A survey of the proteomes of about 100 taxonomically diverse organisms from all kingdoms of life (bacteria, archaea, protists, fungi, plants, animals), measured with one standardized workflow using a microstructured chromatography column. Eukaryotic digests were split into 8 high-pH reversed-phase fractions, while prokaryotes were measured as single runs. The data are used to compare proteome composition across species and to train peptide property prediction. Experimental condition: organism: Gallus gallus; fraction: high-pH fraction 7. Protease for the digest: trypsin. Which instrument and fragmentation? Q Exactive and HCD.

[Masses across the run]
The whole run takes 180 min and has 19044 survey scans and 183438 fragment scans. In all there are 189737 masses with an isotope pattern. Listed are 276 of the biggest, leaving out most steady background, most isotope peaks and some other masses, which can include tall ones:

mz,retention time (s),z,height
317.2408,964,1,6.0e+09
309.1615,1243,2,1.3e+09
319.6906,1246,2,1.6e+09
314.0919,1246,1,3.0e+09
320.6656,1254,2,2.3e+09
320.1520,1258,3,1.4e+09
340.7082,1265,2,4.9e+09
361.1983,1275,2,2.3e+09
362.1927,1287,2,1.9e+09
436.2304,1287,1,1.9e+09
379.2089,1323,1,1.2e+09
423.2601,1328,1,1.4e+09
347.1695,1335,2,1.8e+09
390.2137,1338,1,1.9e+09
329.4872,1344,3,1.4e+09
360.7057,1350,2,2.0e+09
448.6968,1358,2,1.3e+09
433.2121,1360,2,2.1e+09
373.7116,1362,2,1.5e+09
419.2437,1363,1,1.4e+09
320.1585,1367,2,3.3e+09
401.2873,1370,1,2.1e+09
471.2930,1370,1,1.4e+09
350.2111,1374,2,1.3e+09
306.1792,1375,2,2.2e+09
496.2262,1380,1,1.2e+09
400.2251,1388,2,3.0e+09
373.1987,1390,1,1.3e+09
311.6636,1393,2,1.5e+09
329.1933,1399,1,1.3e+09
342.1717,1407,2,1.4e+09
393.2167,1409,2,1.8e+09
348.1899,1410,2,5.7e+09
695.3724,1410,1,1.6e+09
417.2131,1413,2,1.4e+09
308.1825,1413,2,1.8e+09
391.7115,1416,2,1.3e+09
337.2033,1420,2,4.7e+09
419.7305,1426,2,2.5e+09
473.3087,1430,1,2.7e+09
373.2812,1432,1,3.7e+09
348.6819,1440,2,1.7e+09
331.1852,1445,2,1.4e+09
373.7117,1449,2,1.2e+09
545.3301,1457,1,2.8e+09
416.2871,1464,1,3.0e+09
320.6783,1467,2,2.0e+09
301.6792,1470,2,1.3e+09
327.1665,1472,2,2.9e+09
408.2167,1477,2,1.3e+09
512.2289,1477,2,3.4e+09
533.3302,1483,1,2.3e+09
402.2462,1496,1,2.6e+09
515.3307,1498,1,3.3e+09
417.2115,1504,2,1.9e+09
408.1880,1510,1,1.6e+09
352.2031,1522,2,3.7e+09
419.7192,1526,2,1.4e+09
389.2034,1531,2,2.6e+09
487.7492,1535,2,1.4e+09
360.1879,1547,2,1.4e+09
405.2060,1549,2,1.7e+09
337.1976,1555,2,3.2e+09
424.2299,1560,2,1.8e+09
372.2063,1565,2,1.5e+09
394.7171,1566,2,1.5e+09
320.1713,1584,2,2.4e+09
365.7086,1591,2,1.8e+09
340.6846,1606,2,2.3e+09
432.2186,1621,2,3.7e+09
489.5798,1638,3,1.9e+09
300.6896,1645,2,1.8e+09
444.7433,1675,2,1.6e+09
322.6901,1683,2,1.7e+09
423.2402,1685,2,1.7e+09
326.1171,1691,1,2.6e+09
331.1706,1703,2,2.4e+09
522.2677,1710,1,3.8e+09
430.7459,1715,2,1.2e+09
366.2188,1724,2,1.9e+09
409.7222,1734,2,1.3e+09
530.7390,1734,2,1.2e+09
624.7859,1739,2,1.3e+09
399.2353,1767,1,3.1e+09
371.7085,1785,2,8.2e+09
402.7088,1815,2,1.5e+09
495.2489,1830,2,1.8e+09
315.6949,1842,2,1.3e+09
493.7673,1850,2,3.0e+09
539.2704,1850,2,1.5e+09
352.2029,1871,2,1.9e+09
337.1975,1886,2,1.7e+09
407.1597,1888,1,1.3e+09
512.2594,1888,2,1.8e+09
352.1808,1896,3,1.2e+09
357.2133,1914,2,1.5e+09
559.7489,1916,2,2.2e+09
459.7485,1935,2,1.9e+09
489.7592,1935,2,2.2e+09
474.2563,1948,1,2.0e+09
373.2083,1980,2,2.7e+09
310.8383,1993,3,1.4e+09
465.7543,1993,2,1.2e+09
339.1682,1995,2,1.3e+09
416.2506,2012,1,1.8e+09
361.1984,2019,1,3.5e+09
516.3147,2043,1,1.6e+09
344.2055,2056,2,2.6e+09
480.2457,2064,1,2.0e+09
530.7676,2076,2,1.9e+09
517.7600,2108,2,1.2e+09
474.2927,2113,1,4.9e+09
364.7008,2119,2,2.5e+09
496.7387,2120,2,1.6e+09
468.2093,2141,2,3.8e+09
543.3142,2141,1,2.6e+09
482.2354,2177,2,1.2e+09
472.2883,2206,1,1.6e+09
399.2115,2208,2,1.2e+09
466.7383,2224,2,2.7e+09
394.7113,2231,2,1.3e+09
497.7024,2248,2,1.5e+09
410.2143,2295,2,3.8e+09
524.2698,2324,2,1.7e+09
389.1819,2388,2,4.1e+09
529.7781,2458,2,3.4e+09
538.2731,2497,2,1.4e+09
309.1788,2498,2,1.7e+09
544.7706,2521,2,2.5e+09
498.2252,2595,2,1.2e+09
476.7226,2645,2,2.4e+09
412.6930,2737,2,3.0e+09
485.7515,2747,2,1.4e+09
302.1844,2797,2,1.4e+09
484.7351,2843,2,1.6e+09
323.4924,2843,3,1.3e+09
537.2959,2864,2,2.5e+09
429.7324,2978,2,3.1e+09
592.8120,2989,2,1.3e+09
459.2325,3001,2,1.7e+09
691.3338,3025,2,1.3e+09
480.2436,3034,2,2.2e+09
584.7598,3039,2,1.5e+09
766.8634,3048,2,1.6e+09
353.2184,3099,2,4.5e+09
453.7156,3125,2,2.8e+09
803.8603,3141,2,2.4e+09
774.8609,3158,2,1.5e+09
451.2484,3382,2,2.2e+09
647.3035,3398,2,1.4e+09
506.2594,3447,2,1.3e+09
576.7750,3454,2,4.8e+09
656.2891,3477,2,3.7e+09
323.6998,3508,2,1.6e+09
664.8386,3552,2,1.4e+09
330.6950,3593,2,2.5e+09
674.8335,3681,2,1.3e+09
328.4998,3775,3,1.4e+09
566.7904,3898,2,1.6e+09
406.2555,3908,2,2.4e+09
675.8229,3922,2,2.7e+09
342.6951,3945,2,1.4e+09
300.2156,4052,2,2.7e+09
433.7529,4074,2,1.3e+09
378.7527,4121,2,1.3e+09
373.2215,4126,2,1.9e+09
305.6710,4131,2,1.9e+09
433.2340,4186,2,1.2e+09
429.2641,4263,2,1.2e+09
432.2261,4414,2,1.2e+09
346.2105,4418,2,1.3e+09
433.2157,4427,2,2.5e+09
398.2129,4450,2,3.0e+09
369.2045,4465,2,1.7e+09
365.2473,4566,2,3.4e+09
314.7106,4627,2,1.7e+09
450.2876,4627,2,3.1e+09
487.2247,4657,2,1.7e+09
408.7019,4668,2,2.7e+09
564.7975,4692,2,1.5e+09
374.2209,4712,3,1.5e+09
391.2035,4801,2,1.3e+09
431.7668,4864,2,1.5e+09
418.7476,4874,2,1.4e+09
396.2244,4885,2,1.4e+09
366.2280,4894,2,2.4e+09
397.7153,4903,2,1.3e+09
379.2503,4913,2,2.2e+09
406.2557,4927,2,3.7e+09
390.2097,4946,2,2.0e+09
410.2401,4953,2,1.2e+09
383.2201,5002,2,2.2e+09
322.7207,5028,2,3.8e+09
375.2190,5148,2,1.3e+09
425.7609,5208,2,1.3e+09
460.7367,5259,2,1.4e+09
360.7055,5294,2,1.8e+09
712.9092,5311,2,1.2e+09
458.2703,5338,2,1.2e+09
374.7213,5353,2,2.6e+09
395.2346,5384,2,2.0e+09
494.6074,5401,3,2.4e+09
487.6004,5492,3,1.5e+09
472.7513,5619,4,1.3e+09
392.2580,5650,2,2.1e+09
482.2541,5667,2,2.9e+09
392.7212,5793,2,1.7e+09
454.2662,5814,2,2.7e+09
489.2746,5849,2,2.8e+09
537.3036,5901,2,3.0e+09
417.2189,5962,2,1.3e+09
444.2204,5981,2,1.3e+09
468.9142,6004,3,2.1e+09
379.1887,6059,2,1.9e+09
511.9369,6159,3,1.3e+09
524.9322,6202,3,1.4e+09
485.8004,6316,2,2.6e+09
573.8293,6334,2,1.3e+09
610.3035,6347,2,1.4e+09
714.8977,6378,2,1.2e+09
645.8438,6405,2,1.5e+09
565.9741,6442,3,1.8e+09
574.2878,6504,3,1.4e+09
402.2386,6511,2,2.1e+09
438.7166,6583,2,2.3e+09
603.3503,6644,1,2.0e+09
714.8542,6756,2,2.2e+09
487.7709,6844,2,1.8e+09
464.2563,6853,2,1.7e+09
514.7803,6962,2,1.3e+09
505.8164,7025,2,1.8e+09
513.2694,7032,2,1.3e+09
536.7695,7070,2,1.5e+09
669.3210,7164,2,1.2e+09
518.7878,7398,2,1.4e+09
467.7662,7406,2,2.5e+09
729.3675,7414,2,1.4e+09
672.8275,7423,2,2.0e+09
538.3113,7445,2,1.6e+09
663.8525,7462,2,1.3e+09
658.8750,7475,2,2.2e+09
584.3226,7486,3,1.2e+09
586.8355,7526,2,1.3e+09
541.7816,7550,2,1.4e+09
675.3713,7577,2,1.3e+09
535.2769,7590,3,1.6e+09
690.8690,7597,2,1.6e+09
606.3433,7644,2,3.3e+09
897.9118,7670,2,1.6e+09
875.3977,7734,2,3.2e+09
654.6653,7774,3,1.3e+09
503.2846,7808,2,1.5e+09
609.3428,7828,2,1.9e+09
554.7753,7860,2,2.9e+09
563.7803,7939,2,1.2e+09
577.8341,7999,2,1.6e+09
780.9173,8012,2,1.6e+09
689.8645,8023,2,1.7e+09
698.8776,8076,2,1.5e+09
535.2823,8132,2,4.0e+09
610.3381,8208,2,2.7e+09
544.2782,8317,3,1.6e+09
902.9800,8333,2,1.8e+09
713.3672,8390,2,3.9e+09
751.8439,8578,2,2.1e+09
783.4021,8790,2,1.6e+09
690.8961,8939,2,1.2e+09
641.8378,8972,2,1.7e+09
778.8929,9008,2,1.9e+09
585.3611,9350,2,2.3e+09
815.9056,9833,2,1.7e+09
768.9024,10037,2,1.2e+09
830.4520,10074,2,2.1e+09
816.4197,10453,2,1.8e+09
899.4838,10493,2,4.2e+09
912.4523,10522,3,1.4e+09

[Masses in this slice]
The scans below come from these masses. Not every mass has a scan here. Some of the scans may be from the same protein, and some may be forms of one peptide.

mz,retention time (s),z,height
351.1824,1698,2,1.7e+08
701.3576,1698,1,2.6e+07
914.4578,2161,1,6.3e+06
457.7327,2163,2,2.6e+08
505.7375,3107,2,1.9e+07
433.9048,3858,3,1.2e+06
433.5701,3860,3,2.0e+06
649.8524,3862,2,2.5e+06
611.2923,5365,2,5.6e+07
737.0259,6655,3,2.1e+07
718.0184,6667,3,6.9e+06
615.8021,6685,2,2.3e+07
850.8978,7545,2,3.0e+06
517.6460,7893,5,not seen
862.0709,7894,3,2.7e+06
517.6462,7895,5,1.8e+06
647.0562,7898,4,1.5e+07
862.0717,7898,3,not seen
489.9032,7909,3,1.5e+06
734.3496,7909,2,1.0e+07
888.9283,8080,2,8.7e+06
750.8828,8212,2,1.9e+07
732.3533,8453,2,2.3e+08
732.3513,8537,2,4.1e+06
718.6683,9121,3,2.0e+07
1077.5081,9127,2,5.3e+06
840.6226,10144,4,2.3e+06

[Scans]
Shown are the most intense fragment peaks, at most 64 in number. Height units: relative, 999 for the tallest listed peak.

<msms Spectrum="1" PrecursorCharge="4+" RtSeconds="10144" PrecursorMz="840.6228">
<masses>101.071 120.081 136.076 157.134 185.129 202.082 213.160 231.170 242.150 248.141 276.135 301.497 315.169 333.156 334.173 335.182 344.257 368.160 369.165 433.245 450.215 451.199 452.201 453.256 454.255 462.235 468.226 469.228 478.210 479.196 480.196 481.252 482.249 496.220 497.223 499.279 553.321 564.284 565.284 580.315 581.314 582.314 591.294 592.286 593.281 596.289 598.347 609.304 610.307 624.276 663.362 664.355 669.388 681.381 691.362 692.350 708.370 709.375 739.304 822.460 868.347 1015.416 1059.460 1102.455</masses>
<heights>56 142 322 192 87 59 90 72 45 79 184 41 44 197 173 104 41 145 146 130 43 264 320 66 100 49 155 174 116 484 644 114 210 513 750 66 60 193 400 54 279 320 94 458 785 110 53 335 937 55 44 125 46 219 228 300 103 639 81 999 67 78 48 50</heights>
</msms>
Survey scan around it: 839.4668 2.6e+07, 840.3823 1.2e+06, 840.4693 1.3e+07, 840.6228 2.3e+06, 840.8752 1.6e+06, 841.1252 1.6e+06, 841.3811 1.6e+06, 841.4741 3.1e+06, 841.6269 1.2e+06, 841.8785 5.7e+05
Sequence: ALSNIFPEHALADGHDFQM(+15.99)FSFEDTTSC(+57.02)R [fairly confident, 90%]
Explained peaks: immonium Q = 101.071; immonium F = 120.081; a2 = 157.134; b2 = 185.129; y5 = 624.276; y6 = 739.304; y7 = 868.347; y8 = 1015.416; y9 = 1102.455

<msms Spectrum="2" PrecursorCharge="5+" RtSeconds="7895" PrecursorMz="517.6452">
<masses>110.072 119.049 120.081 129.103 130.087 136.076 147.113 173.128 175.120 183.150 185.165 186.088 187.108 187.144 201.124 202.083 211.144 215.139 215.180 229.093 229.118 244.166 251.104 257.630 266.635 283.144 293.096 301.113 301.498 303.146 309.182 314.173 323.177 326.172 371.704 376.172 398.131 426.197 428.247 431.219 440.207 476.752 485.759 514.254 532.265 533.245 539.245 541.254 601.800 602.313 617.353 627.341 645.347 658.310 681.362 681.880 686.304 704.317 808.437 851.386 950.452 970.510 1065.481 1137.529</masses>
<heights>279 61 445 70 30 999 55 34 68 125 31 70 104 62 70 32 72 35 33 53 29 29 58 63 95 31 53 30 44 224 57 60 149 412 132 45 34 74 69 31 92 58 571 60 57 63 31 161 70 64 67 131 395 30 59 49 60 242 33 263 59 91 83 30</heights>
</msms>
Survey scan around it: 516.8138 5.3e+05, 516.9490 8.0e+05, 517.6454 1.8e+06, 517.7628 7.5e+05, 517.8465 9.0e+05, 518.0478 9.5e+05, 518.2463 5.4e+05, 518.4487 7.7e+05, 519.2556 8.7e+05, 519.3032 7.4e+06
Sequence: HVGHTLPLDYSNNADVFYTHHF [confident, 99%]
Explained peaks: immonium H = 110.072; immonium F = 120.081; immonium Y = 136.076; internal LP-CO = 183.150; internal NA = 186.088; internal TL-CO = 187.144; internal LD-CO = 201.124; internal SN = 202.083; internal LP = 211.144; internal TL = 215.139; internal NN = 229.093; internal LD = 229.118; internal YS = 251.104; b5-H2O²⁺ = 257.630; b5²⁺ = 266.635; internal NAD = 301.113; y2 = 303.146; b6-H2O²⁺ = 314.173; b6²⁺ = 323.177; internal PLD = 326.172; b7²⁺ = 371.704; internal THH = 376.172; y6²⁺ = 426.197; b8²⁺ = 428.247; b4 = 431.219; y3 = 440.207; b9-H2O²⁺ = 476.752; b9²⁺ = 485.759; b5-H2O = 514.254; b5 = 532.265; y8²⁺ = 533.245; y4 = 541.254; b11-H2O²⁺ = 601.800; a6 = 617.353; b6-H2O = 627.341; b6 = 645.347; y5-H2O = 686.304; y5 = 704.317; y6 = 851.386; y7 = 950.452; b9 = 970.510; y8 = 1065.481; y19-NH3²⁺ = 1137.529

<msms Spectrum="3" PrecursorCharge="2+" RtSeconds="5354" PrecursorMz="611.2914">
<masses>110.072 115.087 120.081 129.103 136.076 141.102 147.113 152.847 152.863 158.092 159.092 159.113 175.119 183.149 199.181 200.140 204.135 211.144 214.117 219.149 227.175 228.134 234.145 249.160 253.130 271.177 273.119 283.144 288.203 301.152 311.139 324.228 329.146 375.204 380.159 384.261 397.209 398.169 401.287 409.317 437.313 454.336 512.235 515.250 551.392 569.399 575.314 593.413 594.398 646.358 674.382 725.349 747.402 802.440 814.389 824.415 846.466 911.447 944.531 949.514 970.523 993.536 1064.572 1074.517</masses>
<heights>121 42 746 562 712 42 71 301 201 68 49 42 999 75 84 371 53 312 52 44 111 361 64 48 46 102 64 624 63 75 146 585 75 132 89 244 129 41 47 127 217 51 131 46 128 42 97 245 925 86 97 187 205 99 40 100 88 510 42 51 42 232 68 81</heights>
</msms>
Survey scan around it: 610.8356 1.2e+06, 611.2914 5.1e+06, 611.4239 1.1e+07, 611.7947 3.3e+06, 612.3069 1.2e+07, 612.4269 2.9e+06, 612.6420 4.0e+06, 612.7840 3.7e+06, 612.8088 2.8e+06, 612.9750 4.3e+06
Sequence: FYSVNVDYSK [confident, 99%]
Explained peaks: immonium F = 120.081; y1-H2O = 129.103; immonium Y = 136.076; y1 = 147.113; y2 = 234.145; a2 = 283.144; internal SVN = 301.152; b2 = 311.139; internal NVD = 329.146; b3-H2O = 380.159; y3 = 397.209; b3 = 398.169; y4 = 512.235; y6 = 725.349; y7 = 824.415; y8 = 911.447; y9 = 1074.517

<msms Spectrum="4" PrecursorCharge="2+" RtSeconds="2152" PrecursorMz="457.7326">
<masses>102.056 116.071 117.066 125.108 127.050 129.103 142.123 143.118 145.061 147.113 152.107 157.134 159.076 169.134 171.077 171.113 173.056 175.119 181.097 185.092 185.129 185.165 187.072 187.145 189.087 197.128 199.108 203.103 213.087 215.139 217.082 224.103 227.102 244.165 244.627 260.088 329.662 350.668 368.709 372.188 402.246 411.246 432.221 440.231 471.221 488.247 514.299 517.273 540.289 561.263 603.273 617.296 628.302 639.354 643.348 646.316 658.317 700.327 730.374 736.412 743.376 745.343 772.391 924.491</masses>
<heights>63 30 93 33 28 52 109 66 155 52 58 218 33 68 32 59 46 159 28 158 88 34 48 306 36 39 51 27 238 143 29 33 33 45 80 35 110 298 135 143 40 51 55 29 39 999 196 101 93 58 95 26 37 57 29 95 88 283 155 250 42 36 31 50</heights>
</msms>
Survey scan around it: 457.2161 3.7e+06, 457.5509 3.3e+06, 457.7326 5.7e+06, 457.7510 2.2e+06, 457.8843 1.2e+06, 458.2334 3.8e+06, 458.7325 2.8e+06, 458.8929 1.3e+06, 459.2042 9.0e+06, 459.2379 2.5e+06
Sequence: LTPDPSER [fairly confident, 95%]
Explained peaks: immonium E = 102.056; y1 = 175.119; a2 = 187.145; b2-H2O = 197.128; b2 = 215.139; y4²⁺ = 244.627; y6²⁺ = 350.668; y4-NH3 = 471.221; y4 = 488.247; y5 = 603.273; y6 = 700.327

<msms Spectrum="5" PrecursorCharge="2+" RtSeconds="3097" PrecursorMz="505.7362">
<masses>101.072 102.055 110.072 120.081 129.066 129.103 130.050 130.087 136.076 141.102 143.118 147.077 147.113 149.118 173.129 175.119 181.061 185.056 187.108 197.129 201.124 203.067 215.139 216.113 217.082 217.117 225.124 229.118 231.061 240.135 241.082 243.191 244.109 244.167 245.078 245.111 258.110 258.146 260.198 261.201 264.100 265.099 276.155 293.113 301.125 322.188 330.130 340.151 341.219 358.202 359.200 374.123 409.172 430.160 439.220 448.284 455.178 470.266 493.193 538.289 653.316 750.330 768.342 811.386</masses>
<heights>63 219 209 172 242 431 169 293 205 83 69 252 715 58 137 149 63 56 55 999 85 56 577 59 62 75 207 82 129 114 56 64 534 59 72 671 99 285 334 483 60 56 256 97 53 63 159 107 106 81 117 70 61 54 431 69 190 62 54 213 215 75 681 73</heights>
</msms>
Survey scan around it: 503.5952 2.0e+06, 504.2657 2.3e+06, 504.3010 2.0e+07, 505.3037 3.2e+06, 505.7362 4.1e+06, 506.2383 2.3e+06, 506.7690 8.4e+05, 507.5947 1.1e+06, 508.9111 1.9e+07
Sequence: EIDDVYEK [confident, 99%]
Explained peaks: a1 = 102.055; y1-H2O = 129.103; y1-NH3 = 130.087; immonium Y = 136.076; y1 = 147.113; a2 = 215.139; b2-H2O = 225.124; y2-H2O = 258.146; y2 = 276.155; internal DDV = 330.130; b3-H2O = 340.151; y3 = 439.220; b4-H2O = 455.178; internal DDVY = 493.193; y4 = 538.289; y5 = 653.316; y6-H2O = 750.330; y6 = 768.342

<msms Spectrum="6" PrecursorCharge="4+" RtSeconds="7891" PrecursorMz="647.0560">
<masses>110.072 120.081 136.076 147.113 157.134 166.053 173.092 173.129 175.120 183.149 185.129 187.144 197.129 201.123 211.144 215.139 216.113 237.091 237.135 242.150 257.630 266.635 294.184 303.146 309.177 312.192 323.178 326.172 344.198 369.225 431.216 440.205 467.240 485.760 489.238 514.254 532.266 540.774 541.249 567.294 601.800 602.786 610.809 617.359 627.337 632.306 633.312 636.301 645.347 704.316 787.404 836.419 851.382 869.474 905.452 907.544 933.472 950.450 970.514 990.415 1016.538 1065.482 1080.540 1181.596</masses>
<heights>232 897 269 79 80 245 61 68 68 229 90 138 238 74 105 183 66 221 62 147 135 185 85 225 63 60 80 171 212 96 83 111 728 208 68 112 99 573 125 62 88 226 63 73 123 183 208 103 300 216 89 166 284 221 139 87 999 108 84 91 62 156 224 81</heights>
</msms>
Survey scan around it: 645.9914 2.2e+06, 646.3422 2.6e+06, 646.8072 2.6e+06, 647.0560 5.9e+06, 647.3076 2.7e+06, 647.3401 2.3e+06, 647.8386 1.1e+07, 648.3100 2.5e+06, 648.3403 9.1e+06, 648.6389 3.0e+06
Sequence: HVGHTLPLDYSNNADVFYTHHF picked at isotope +1 [confident, 98%]
Explained peaks: immonium H = 110.072; immonium F = 120.081; immonium Y = 136.076; b4²⁺ = 216.113; b2 = 237.135; b5-H2O²⁺ = 257.630; b5²⁺ = 266.635; internal TLP-H2O = 294.184; y2 = 303.146; internal TLP = 312.192; b6²⁺ = 323.178; internal PLD = 326.172; b4 = 431.216; y3 = 440.205; b9²⁺ = 485.760; internal PLDY = 489.238; b5-H2O = 514.254; b5 = 532.266; y4 = 541.249; b10²⁺ = 567.294; b11-H2O²⁺ = 601.800; b11²⁺ = 610.809; b6-H2O = 627.337; b6 = 645.347; y5 = 704.316; y6 = 851.382; y7 = 950.450; b9 = 970.514; y8 = 1065.482

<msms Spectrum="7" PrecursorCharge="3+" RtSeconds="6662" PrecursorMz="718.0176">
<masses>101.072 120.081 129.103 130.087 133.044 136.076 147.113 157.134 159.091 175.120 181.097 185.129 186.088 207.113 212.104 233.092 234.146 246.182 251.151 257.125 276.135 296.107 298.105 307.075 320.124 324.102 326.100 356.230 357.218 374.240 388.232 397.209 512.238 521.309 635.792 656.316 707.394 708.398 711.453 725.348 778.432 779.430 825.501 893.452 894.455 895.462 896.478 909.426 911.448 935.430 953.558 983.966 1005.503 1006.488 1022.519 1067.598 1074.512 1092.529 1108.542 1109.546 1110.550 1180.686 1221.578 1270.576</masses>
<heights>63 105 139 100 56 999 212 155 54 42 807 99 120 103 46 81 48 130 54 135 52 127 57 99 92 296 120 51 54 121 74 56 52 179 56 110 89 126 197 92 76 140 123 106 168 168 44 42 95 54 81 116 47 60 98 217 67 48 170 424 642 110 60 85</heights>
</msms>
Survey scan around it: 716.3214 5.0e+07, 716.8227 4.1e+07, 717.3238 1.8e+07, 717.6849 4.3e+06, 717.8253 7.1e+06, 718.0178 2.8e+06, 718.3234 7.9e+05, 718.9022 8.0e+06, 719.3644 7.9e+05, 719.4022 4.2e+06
Sequence: LAPNDQYKFYSVNVDYSK picked at isotope +1 [confident, 99%]
Explained peaks: immonium Q = 101.072; immonium F = 120.081; y1-H2O = 129.103; y1-NH3 = 130.087; immonium Y = 136.076; y1 = 147.113; a2 = 157.134; b2 = 185.129; y2 = 234.146; y3 = 397.209; y4 = 512.238; y16³⁺ = 656.316; y6 = 725.348; y8 = 911.448; y15²⁺ = 935.430; y16²⁺ = 983.966; y9 = 1074.512; y10 = 1221.578

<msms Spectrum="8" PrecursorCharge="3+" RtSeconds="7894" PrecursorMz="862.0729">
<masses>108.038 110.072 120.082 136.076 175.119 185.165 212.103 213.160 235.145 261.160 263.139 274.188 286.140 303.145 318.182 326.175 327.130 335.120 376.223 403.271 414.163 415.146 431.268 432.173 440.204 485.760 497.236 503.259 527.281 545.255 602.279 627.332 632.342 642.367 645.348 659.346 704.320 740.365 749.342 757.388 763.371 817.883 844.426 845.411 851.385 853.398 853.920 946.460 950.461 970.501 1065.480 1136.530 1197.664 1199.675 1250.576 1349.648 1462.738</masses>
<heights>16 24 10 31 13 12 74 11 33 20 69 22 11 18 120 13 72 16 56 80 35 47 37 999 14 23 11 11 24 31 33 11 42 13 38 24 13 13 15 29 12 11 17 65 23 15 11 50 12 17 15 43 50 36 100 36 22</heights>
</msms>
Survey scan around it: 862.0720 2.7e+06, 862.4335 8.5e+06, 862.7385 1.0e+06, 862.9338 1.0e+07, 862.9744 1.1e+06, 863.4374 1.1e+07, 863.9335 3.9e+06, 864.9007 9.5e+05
Same neutral mass as scan 2, in a different charge state and at about the same time. Recurring here: that scan's b9, b9²⁺, y2, y3, y5, y6, y7 and y8.
Sequence: HVGHTLPLDYSNNADVFYTHHF [fairly confident, 90%]
Explained peaks: immonium H = 110.072; immonium F = 120.082; immonium Y = 136.076; y2 = 303.145; y3 = 440.204; b9²⁺ = 485.760; b6-H2O = 627.332; b6 = 645.348; y5 = 704.320; b15²⁺ = 817.883; y6 = 851.385; y7 = 950.461; b9 = 970.501; y8 = 1065.480; y9 = 1136.530; y10 = 1250.576
Probable co-eluting peptide: TPSIQPGLVAQPPSFGK (2+), giving b3 = 286.140; b5 = 527.281; y6 = 632.342; y12 = 1197.664

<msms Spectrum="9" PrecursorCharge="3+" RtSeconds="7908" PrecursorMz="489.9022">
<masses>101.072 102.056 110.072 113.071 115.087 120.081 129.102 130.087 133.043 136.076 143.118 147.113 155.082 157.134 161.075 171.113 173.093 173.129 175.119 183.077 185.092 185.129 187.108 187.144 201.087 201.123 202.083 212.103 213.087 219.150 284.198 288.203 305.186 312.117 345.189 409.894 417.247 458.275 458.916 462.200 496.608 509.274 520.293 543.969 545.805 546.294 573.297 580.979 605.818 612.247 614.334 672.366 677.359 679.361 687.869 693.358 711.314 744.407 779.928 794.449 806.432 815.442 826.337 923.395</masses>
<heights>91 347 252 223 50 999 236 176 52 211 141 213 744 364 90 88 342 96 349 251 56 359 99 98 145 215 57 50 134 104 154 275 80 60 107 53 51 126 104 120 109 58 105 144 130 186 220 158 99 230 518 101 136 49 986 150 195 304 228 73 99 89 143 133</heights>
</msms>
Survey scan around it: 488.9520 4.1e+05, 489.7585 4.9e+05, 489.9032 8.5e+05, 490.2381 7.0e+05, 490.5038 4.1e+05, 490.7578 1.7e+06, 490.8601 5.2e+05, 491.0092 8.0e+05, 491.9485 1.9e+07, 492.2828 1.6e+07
Sequence: LAVFNPDVC(+57.02)W(+3.99)DK [fairly confident, 90%]
Explained peaks: immonium F = 120.081; y1-H2O = 129.102; y1-NH3 = 130.087; immonium C(cam) = 133.043; y1 = 147.113; a2 = 157.134; b2 = 185.129; b3 = 284.198; y7²⁺ = 462.200; y4 = 612.247; y5 = 711.314; y6 = 826.337; y7 = 923.395

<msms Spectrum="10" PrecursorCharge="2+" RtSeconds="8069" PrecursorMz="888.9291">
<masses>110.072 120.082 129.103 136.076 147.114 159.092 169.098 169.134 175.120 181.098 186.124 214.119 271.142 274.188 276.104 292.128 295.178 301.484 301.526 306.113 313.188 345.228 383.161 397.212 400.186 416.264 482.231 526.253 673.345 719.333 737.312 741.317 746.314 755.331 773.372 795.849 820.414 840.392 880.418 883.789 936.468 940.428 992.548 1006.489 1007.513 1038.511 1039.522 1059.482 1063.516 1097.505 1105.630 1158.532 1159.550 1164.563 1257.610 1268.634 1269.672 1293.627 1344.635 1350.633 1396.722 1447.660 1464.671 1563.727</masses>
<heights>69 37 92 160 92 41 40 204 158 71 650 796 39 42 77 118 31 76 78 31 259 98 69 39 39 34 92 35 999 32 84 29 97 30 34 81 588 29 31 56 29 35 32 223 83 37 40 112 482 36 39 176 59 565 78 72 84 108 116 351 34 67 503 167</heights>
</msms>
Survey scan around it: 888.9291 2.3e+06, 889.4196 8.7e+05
Sequence: NVVNGETGWFPC(+57.02)AAVR [confident, 99%]
Explained peaks: immonium F = 120.082; immonium W = 159.092; y1 = 175.120; a2 = 186.124; b2 = 214.119; internal VNG = 271.142; y2 = 274.188; b3-H2O = 295.178; b3 = 313.188; y3 = 345.228; internal VNGE = 400.186; y4 = 416.264; y6 = 673.345; y14-H2O²⁺ = 773.372; y7 = 820.414; precursor-NH3²⁺ = 880.418; b9-NH3 = 940.428; y8 = 1006.489; y9 = 1063.516; y10 = 1164.563; y12 = 1350.633; y13-NH3 = 1447.660; y13 = 1464.671; y14 = 1563.727

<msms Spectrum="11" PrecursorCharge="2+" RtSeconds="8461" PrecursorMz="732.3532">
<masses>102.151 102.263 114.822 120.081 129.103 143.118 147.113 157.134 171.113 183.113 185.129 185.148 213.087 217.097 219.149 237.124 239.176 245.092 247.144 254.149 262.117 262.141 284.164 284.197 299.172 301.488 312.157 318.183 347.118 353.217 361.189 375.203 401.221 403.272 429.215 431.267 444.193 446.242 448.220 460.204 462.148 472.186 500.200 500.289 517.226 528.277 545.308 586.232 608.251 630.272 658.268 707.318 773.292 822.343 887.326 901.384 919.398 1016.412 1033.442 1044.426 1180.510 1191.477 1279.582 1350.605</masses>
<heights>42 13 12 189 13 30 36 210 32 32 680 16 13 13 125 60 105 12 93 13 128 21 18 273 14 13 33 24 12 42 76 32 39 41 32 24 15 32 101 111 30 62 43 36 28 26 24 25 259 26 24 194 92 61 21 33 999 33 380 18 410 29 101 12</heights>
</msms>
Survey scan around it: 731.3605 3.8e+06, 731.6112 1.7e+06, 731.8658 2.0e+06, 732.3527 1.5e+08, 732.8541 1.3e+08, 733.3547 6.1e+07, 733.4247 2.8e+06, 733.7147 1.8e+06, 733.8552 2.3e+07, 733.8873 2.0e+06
Against scan 9, this peptide measures about 3.99 Da lighter. Recurring here: scan 9's b2, b3 and y1. Moved by the same mass, divided by the ion's charge: scan 9's y4 to 608.251, y5 to 707.318, y6 to 822.343, y7 to 919.398, y7²⁺ to 460.204.
Sequence: LAVFNPDVC(+57.02)WDK [confident, 99%]
Explained peaks: immonium F = 120.081; y1-H2O = 129.103; internal AV-CO = 143.118; y1 = 147.113; a2 = 157.134; internal AV = 171.113; b2 = 185.129; internal PD = 213.087; internal VF-CO = 219.149; internal VF = 247.144; internal FN = 262.117; y2 = 262.141; b3 = 284.197; internal PDV = 312.157; internal AVF = 318.183; internal C(+57.02)W = 347.118; internal VFN = 361.189; a4 = 403.272; b4 = 431.267; y3 = 448.220; y7²⁺ = 460.204; internal C(+57.02)WD = 462.148; internal PDVC(+57.02) = 472.186; y8²⁺ = 517.226; b5-NH3 = 528.277; b5 = 545.308; y4 = 608.251; internal PDVC(+57.02)W = 658.268; y5 = 707.318; internal PDVC(+57.02)WD = 773.292; y6 = 822.343; y7-H2O = 901.384; y7 = 919.398; y8-NH3 = 1016.412; y8 = 1033.442; y9 = 1180.510; y10 = 1279.582; y11 = 1350.605

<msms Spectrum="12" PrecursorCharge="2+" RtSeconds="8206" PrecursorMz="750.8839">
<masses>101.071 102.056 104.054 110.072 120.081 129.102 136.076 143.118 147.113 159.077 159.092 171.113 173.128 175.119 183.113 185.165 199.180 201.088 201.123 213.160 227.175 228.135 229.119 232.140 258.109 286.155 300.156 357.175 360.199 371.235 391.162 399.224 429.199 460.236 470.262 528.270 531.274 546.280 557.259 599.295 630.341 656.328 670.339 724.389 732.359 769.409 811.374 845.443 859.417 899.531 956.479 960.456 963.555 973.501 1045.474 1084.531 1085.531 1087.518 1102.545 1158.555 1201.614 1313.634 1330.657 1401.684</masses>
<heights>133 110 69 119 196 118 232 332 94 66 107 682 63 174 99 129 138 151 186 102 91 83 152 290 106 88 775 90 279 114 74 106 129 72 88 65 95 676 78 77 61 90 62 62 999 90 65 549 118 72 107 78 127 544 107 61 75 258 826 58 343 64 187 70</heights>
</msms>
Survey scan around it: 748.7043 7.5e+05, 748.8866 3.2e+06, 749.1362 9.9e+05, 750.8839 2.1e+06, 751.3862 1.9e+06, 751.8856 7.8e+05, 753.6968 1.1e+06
Sequence: VAEVEQLWWQGR [confident, 99%]
Explained peaks: immonium Q = 101.071; immonium E = 102.056; a2 = 143.118; immonium W = 159.092; b2 = 171.113; y1 = 175.119; internal AE = 201.088; internal EV-CO = 201.123; internal EV = 229.119; y2 = 232.140; internal EQ = 258.109; b3 = 300.156; internal VEQ = 357.175; y3 = 360.199; b4 = 399.224; internal AEVE = 429.199; internal VEQL = 470.262; b5 = 528.270; y4 = 546.280; b6 = 656.328; y5 = 732.359; b7 = 769.409; y6 = 845.443; y7-NH3 = 956.479; y7 = 973.501; y8-H2O = 1084.531; y8-H2O M+1 = 1085.531; y8 = 1102.545; y9 = 1201.614; y10-NH3 = 1313.634; y10 = 1330.657; y11 = 1401.684

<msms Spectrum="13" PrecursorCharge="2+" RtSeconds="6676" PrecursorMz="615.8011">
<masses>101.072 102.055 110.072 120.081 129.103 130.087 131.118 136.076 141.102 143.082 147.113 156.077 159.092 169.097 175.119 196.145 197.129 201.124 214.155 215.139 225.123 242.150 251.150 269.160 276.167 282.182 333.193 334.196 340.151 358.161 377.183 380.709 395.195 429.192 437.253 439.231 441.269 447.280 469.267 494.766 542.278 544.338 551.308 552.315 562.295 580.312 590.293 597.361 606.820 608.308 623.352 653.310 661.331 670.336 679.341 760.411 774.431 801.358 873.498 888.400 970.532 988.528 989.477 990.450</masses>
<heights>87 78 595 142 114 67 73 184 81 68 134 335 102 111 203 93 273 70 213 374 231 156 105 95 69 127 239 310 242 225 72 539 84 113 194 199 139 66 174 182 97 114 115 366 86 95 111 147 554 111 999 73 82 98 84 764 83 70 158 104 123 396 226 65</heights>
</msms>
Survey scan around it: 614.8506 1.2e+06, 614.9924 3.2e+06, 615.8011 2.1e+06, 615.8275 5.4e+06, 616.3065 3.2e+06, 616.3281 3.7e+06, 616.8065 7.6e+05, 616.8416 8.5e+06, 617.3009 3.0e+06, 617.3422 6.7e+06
Sequence: QLTSMQLC(+57.02)LH [fairly confident, 95%]
Explained peaks: a1 = 101.072; immonium H = 110.072; y1 = 156.077; a2 = 214.155; b2-NH3 = 225.123; b2 = 242.150; y2-H2O = 251.150; y2 = 269.160; y3 = 429.192; y4 = 542.278; y5-NH3 = 653.310; y5 = 670.336; y7 = 888.400

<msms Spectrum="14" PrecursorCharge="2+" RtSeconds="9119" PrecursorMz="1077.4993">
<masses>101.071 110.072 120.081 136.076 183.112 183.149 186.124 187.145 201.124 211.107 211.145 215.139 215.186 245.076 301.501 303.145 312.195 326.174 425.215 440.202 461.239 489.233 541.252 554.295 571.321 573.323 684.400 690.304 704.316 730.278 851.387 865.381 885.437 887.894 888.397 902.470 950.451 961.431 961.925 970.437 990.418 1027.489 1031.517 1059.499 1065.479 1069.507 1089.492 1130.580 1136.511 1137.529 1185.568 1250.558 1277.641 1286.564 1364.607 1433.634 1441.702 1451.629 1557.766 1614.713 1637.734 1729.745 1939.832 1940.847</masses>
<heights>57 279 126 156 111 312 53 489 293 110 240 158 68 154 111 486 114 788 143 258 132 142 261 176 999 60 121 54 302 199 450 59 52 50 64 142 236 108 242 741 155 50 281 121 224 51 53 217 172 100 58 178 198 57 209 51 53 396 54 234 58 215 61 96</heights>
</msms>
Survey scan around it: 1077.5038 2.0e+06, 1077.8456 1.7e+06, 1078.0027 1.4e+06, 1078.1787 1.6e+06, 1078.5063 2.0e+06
Compared with scan 2, this peptide measures about 430.21 Da lighter. Shared peaks include scan 2's y2, y3, y4, y5, y6, y7 and y8. Shifted by that mass: scan 2's b6 to 215.139 (b2 here).
Sequence: TLPLDYSNNADVFYTHHF [confident, 99%]
Explained peaks: immonium H = 110.072; immonium F = 120.081; immonium Y = 136.076; internal LP-CO = 183.149; a2 = 187.145; internal LP = 211.145; b2 = 215.139; y2 = 303.145; b3 = 312.195; internal PLD = 326.174; y3 = 440.202; internal PLDY = 489.233; y4 = 541.252; y5 = 704.316; y6 = 851.387; y14²⁺ = 865.381; y7 = 950.451; y16-H2O²⁺ = 961.431; y16-NH3²⁺ = 961.925; y16²⁺ = 970.437; y8 = 1065.479; y9 = 1136.511; y10 = 1250.558; y11 = 1364.607; b13-NH3 = 1433.634; y12 = 1451.629; y13 = 1614.713; y14 = 1729.745; y16 = 1939.832; y16 M+1 = 1940.847

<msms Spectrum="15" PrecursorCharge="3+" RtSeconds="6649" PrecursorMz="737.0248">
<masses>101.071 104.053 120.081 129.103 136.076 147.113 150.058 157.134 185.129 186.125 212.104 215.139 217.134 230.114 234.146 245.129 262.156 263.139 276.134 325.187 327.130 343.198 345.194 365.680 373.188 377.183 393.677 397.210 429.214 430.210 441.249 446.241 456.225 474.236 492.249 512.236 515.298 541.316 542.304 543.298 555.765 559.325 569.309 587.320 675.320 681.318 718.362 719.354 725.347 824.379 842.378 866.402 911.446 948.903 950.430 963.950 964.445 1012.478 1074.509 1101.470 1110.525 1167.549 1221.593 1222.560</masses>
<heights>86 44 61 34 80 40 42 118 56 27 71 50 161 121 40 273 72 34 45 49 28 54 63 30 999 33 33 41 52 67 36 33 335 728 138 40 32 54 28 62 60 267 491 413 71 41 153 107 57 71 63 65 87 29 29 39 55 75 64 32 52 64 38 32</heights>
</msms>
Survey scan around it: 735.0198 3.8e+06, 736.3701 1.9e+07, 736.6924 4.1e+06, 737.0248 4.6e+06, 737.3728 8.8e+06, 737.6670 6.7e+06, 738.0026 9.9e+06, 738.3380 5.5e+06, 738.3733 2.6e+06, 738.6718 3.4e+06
Sequence: LAPNDQYK(+58.01)FYSVNVDYSK [doubtful, 35%]
Explained peaks: immonium Q = 101.071; immonium F = 120.081; y1-H2O = 129.103; immonium Y = 136.076; y1 = 147.113; a2 = 157.134; b2 = 185.129; y2 = 234.146; y3 = 397.210; y8²⁺ = 456.225; y4 = 512.236; y6 = 725.347; y8 = 911.446; y15²⁺ = 964.445; y9 = 1074.509; y10 = 1221.593

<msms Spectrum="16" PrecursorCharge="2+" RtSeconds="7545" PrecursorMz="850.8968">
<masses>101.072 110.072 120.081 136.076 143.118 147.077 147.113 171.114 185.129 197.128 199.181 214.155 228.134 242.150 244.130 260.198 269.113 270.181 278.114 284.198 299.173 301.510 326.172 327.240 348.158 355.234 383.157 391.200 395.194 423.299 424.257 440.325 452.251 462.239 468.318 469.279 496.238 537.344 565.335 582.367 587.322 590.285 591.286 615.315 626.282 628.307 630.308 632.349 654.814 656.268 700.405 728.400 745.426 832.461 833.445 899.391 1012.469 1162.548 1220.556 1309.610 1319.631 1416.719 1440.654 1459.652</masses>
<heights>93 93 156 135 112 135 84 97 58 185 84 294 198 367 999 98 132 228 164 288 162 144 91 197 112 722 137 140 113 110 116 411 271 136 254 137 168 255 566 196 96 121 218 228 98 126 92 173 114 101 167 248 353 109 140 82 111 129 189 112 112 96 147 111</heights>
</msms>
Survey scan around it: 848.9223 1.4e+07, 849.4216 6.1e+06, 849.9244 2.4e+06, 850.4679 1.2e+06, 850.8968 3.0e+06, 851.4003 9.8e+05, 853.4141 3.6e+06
Compared with scan 13, the neutral mass is about 470.19 Da heavier. Recurring here: scan 13's b2. Shifted by that mass: scan 13's y3 to 899.391 (y7 here), y4 to 1012.469 (y8 here).
Sequence: QLTSMQLC(+57.02)LHNMPQ [leaning, 75%]
Explained peaks: a1 = 101.072; immonium H = 110.072; y1 = 147.077; a2 = 214.155; b2 = 242.150; y2 = 244.130; b3-NH3 = 326.172; internal LHNM = 496.238; b11-H2O²⁺ = 654.814; y7 = 899.391; y8 = 1012.469; b11-NH3 = 1309.610; b12-NH3 = 1440.654; y12 = 1459.652

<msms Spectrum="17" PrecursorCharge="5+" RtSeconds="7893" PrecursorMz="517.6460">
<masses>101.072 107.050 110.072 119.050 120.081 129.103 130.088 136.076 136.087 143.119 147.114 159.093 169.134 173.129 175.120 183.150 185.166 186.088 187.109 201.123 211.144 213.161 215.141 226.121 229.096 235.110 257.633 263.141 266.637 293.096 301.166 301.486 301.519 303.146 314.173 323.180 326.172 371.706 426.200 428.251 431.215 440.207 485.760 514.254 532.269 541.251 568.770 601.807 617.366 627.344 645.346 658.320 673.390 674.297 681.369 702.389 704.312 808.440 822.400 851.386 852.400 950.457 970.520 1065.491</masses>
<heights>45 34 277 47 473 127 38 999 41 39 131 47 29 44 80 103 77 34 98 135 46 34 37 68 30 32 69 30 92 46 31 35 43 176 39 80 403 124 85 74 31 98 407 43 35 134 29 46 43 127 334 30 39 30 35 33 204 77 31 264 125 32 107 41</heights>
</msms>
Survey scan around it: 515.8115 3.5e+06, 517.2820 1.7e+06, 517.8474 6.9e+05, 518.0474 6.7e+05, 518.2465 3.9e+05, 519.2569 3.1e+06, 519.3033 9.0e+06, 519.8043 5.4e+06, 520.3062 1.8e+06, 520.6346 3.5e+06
The same neutral mass as scan 8, in a different charge state and at about the same time. Shared peaks include that scan's b9, b9²⁺, y2, y3, y5, y6, y7 and y8.
Sequence: HVGHTLPLDYSNNADVFYTHHF [confident, 99%]
Explained peaks: immonium H = 110.072; immonium F = 120.081; immonium Y = 136.076; internal LP-CO = 183.150; internal NA = 186.088; internal LP = 211.144; internal TL = 215.141; internal NN = 229.096; b5-H2O²⁺ = 257.633; b5²⁺ = 266.637; y2 = 303.146; b6-H2O²⁺ = 314.173; b6²⁺ = 323.180; internal PLD = 326.172; b7²⁺ = 371.706; y6²⁺ = 426.200; b8²⁺ = 428.251; b4 = 431.215; y3 = 440.207; b9²⁺ = 485.760; b5-H2O = 514.254; b5 = 532.269; y4 = 541.251; y9²⁺ = 568.770; b11-H2O²⁺ = 601.807; b6-H2O = 627.344; b6 = 645.346; y11-NH3²⁺ = 674.297; y5 = 704.312; y6 = 851.386; y7 = 950.457; b9 = 970.520; y8 = 1065.491

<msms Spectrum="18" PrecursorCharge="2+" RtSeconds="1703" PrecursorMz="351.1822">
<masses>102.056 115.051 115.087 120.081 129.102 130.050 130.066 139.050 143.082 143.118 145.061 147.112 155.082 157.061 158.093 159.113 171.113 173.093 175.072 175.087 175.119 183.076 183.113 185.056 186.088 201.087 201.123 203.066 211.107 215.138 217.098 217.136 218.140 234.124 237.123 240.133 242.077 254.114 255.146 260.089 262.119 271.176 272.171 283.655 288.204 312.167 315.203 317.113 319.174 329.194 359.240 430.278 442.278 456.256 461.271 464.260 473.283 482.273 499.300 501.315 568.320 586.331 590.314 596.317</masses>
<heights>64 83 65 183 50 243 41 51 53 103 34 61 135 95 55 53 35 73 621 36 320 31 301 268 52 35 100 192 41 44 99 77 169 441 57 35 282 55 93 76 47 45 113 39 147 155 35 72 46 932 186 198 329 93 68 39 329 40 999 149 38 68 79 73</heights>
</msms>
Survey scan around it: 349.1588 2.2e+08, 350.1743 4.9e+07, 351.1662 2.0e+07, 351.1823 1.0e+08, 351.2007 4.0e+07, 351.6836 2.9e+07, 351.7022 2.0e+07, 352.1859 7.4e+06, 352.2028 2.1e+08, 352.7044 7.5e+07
Sequence: DSGLGPR [fairly confident, 95%]
Explained peaks: internal GL-CO = 143.118; internal SG = 145.061; internal GP = 155.082; y1-NH3 = 158.093; internal GL = 171.113; a2 = 175.072; y1 = 175.119; b2-H2O = 185.056; b2 = 203.066; b3-H2O = 242.077; y2-NH3 = 255.146; b3 = 260.089; y2 = 272.171; y3-NH3 = 312.167; y3 = 329.194; y4 = 442.278; y5-NH3 = 482.273; y5 = 499.300; y6-H2O = 568.320; y6 = 586.331

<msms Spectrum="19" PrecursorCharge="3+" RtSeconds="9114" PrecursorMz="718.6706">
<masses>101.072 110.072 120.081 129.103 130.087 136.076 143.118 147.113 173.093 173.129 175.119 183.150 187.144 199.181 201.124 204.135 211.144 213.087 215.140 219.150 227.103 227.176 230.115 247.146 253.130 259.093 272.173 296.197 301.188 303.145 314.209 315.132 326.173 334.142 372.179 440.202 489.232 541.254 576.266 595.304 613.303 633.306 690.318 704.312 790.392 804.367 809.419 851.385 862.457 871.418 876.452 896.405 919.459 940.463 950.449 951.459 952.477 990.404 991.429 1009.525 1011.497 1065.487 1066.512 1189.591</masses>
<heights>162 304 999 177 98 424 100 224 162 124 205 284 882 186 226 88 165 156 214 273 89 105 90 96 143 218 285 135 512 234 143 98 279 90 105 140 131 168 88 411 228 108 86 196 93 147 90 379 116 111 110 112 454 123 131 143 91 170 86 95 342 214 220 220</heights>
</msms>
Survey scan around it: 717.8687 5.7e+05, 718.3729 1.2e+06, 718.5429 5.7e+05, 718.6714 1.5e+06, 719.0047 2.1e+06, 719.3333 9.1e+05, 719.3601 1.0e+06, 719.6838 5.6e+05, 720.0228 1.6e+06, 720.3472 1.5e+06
The same neutral mass as scan 14, at another charge and at about the same time. The peaks in common include scan 14's b2, y2, y3, y4, y5, y6, y7 and y8.
Sequence: TLPLDYSNNADVFYTHHF [confident, 99%]
Explained peaks: immonium H = 110.072; immonium F = 120.081; immonium Y = 136.076; a2 = 187.144; b2 = 215.140; y2 = 303.145; internal PLD = 326.173; y3 = 440.202; internal PLDY = 489.232; y4 = 541.254; internal PLDYS = 576.266; y5 = 704.312; b7 = 790.392; y6 = 851.385; y7 = 950.449; y7 M+1 = 951.459; y8 = 1065.487

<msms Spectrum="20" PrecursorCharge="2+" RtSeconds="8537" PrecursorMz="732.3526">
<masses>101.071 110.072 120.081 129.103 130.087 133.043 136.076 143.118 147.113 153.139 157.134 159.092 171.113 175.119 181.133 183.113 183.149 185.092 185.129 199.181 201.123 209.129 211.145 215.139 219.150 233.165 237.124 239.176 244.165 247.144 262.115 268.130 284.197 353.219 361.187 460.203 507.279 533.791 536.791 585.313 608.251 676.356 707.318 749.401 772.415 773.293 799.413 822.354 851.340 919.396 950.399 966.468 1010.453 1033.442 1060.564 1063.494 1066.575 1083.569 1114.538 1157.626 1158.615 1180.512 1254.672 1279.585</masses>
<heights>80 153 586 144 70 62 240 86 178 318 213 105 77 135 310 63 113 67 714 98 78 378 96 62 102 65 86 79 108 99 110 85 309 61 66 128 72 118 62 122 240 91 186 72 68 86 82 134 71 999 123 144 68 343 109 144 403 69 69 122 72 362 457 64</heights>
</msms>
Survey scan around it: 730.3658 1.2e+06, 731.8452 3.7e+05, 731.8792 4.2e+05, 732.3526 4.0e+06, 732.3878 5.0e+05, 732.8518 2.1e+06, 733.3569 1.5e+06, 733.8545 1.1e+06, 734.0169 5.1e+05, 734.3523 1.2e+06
Same precursor as scan 11. The peaks in common include that scan's y4, y5, y6, y7, y7²⁺, y8, y9 and y10.
Sequence: LAVFNPDVC(+57.02)WDK [confident, 99%]
Explained peaks: immonium F = 120.081; y1-H2O = 129.103; y1-NH3 = 130.087; immonium C(cam) = 133.043; internal AV-CO = 143.118; y1 = 147.113; a2 = 157.134; immonium W = 159.092; internal AV = 171.113; b2 = 185.129; internal VF-CO = 219.150; internal VF = 247.144; b3 = 284.197; internal VFN = 361.187; y7²⁺ = 460.203; y4 = 608.251; y5 = 707.318; internal PDVC(+57.02)WD = 773.293; y6 = 822.354; y7 = 919.396; y8 = 1033.442; y9 = 1180.512; y10 = 1279.585

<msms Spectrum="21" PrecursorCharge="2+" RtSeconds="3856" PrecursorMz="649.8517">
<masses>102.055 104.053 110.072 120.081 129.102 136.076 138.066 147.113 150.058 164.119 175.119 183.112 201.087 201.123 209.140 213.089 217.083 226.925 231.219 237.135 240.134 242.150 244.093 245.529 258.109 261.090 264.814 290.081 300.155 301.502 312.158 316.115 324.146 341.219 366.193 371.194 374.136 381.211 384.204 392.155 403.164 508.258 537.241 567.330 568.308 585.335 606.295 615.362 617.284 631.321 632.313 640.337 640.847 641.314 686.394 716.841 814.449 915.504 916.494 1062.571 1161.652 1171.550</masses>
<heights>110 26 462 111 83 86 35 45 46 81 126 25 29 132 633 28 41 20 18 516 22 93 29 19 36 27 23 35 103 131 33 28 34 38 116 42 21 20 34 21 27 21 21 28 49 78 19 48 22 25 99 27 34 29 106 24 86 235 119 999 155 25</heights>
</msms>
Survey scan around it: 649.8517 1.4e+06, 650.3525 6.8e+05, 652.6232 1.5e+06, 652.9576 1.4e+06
Sequence: HVFTQAGQALAR [confident, 99%]
Explained peaks: immonium H = 110.072; immonium F = 120.081; y1 = 175.119; a2 = 209.140; b2 = 237.135; b3-H2O = 366.193; b7²⁺ = 371.194; b3 = 384.204; y6 = 615.362; precursor-H2O²⁺ = 640.847; y7 = 686.394; y8 = 814.449; y9 = 915.504; y10 = 1062.571; y11 = 1161.652

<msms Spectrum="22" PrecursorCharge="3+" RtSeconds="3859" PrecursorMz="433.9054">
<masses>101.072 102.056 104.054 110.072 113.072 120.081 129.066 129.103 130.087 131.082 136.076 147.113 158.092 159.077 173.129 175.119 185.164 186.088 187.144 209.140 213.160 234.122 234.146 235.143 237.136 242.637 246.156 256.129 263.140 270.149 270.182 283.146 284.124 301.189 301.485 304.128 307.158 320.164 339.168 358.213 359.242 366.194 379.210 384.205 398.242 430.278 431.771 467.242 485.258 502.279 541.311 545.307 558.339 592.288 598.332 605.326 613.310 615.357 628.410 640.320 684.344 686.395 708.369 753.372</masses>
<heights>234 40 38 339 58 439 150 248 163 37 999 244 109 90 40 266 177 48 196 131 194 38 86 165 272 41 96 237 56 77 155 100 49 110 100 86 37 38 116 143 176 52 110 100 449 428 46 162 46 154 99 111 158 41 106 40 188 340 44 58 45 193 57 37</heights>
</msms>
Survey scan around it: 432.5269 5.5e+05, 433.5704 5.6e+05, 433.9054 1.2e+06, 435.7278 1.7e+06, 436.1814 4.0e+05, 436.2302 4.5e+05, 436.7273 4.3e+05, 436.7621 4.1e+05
Sequence: HVFTQAGQALAR picked at isotope +1 [confident, 99%]
Explained peaks: immonium Q = 101.072; immonium H = 110.072; immonium F = 120.081; internal AG = 129.066; y1-NH3 = 158.092; y1 = 175.119; internal GQ = 186.088; a2 = 209.140; b4-H2O²⁺ = 234.122; b2 = 237.136; y2 = 246.156; b5²⁺ = 307.158; y3 = 359.242; b3-H2O = 366.194; b3 = 384.205; y4 = 430.278; b4-H2O = 467.242; b4 = 485.258; y5-NH3 = 541.311; y5 = 558.339; y6-NH3 = 598.332; b5 = 613.310; y6 = 615.357; b6 = 684.344; y7 = 686.395

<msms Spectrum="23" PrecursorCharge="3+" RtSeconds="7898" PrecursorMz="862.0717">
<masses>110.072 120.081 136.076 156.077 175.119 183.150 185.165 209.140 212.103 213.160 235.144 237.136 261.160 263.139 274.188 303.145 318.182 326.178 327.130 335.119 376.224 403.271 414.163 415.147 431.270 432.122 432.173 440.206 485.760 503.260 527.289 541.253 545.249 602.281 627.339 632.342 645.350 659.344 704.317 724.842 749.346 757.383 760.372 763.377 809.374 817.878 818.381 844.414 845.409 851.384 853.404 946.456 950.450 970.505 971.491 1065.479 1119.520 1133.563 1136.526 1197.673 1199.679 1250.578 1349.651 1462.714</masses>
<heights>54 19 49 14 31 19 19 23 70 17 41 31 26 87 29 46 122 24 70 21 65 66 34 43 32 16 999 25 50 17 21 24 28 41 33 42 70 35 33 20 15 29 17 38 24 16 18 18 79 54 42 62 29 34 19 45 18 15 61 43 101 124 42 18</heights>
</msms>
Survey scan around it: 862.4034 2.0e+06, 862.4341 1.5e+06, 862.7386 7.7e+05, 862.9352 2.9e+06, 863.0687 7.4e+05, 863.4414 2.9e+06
The same neutral mass as scan 17, in a different charge state and at about the same time. Shared peaks include scan 17's b9²⁺, y2, y3, y4, y5, y6, y7 and y8.
Sequence: HVGHTLPLDYSNNADVFYTHHF [confident, 99%]
Explained peaks: immonium H = 110.072; immonium F = 120.081; immonium Y = 136.076; a2 = 209.140; b2 = 237.136; y2 = 303.145; y3 = 440.206; b9²⁺ = 485.760; y4 = 541.253; b6-H2O = 627.339; b6 = 645.350; y5 = 704.317; b13²⁺ = 724.842; b14²⁺ = 760.372; b15-NH3²⁺ = 809.374; b15²⁺ = 817.878; b15²⁺ M+1 = 818.381; y6 = 851.384; y7 = 950.450; b9 = 970.505; y8 = 1065.479; b10 = 1133.563; y9 = 1136.526; y10 = 1250.578

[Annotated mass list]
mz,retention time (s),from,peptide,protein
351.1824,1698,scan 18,DSGLGPR,Vav guanine nucleotide exchange factor 1 (A0A8V0XJF3)
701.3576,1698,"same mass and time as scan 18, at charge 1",DSGLGPR,Vav guanine nucleotide exchange factor 1 (A0A8V0XJF3)
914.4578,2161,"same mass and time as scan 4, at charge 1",LTPDPSER,Vav guanine nucleotide exchange factor 1 (A0A8V0XJF3)
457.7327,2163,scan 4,LTPDPSER,Vav guanine nucleotide exchange factor 1 (A0A8V0XJF3)
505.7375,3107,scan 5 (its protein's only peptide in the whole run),EIDDVYEK,ING2 (rests on one peptide)
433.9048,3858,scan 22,HVFTQAGQALAR picked at isotope +1,N-acetyl-D-glucosamine kinase (A0A8V0Z0D1)
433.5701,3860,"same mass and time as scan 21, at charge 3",HVFTQAGQALAR,N-acetyl-D-glucosamine kinase (A0A8V0Z0D1)
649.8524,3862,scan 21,HVFTQAGQALAR,N-acetyl-D-glucosamine kinase (A0A8V0Z0D1)
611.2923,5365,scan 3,FYSVNVDYSK,NDUFA4
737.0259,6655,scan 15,LAPNDQYK(+58.01)FYSVNVDYSK (only a guess),"NDUFA4, if the peptide is right"
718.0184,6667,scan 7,LAPNDQYKFYSVNVDYSK picked at isotope +1,NDUFA4
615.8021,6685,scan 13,QLTSMQLC(+57.02)LH,Vav guanine nucleotide exchange factor 1 (A0A8V0XJF3)
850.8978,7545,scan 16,QLTSMQLC(+57.02)LHNMPQ (uncertain),"Vav guanine nucleotide exchange factor 1 (A0A8V0XJF3), if the peptide is right"
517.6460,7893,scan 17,HVGHTLPLDYSNNADVFYTHHF,N-acetyl-D-glucosamine kinase (A0A8V0Z0D1)
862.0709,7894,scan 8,HVGHTLPLDYSNNADVFYTHHF,N-acetyl-D-glucosamine kinase (A0A8V0Z0D1)
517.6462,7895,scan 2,HVGHTLPLDYSNNADVFYTHHF,N-acetyl-D-glucosamine kinase (A0A8V0Z0D1)
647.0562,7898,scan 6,HVGHTLPLDYSNNADVFYTHHF picked at isotope +1,N-acetyl-D-glucosamine kinase (A0A8V0Z0D1)
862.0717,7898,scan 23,HVGHTLPLDYSNNADVFYTHHF,N-acetyl-D-glucosamine kinase (A0A8V0Z0D1)
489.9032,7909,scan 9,LAVFNPDVC(+57.02)W(+3.99)DK,NDUFA4
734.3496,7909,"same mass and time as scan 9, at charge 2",LAVFNPDVC(+57.02)W(+3.99)DK,NDUFA4
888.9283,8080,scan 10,NVVNGETGWFPC(+57.02)AAVR,Vav guanine nucleotide exchange factor 1 (A0A8V0XJF3)
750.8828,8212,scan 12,VAEVEQLWWQGR,Vav guanine nucleotide exchange factor 1 (A0A8V0XJF3)
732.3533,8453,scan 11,LAVFNPDVC(+57.02)WDK,NDUFA4
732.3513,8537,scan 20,LAVFNPDVC(+57.02)WDK,NDUFA4
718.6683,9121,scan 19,TLPLDYSNNADVFYTHHF,N-acetyl-D-glucosamine kinase (A0A8V0Z0D1)
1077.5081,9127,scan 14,TLPLDYSNNADVFYTHHF,N-acetyl-D-glucosamine kinase (A0A8V0Z0D1)
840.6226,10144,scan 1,ALSNIFPEHALADGHDFQM(+15.99)FSFEDTTSC(+57.02)R,Vav guanine nucleotide exchange factor 1 (A0A8V0XJF3)

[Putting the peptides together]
- Scans 1, 4, 10, 12, 13 and 18: 6 peptides of Vav guanine nucleotide exchange factor 1 (LOC107050724, A0A8V0XJF3). These scans cover residues 346-353, 382-391, 456-462, 502-530 and 617-644 of its 830 residues. Scan 16 may belong here too.
- Scans 2, 6, 8, 14, 17, 19, 21, 22 and 23: 3 peptides of N-acetyl-D-glucosamine kinase (LOC107051359, A0A8V0Z0D1). These scans cover residues 206-217 and 295-316 of its 316 residues.
- Scans 3, 7, 9, 11 and 20: 3 peptides of Cytochrome c oxidase subunit NDUFA4 (NDUFA4, R4GGZ2). These scans cover residues 36-47 and 57-74 of its 82 residues. Scan 15 may belong here too.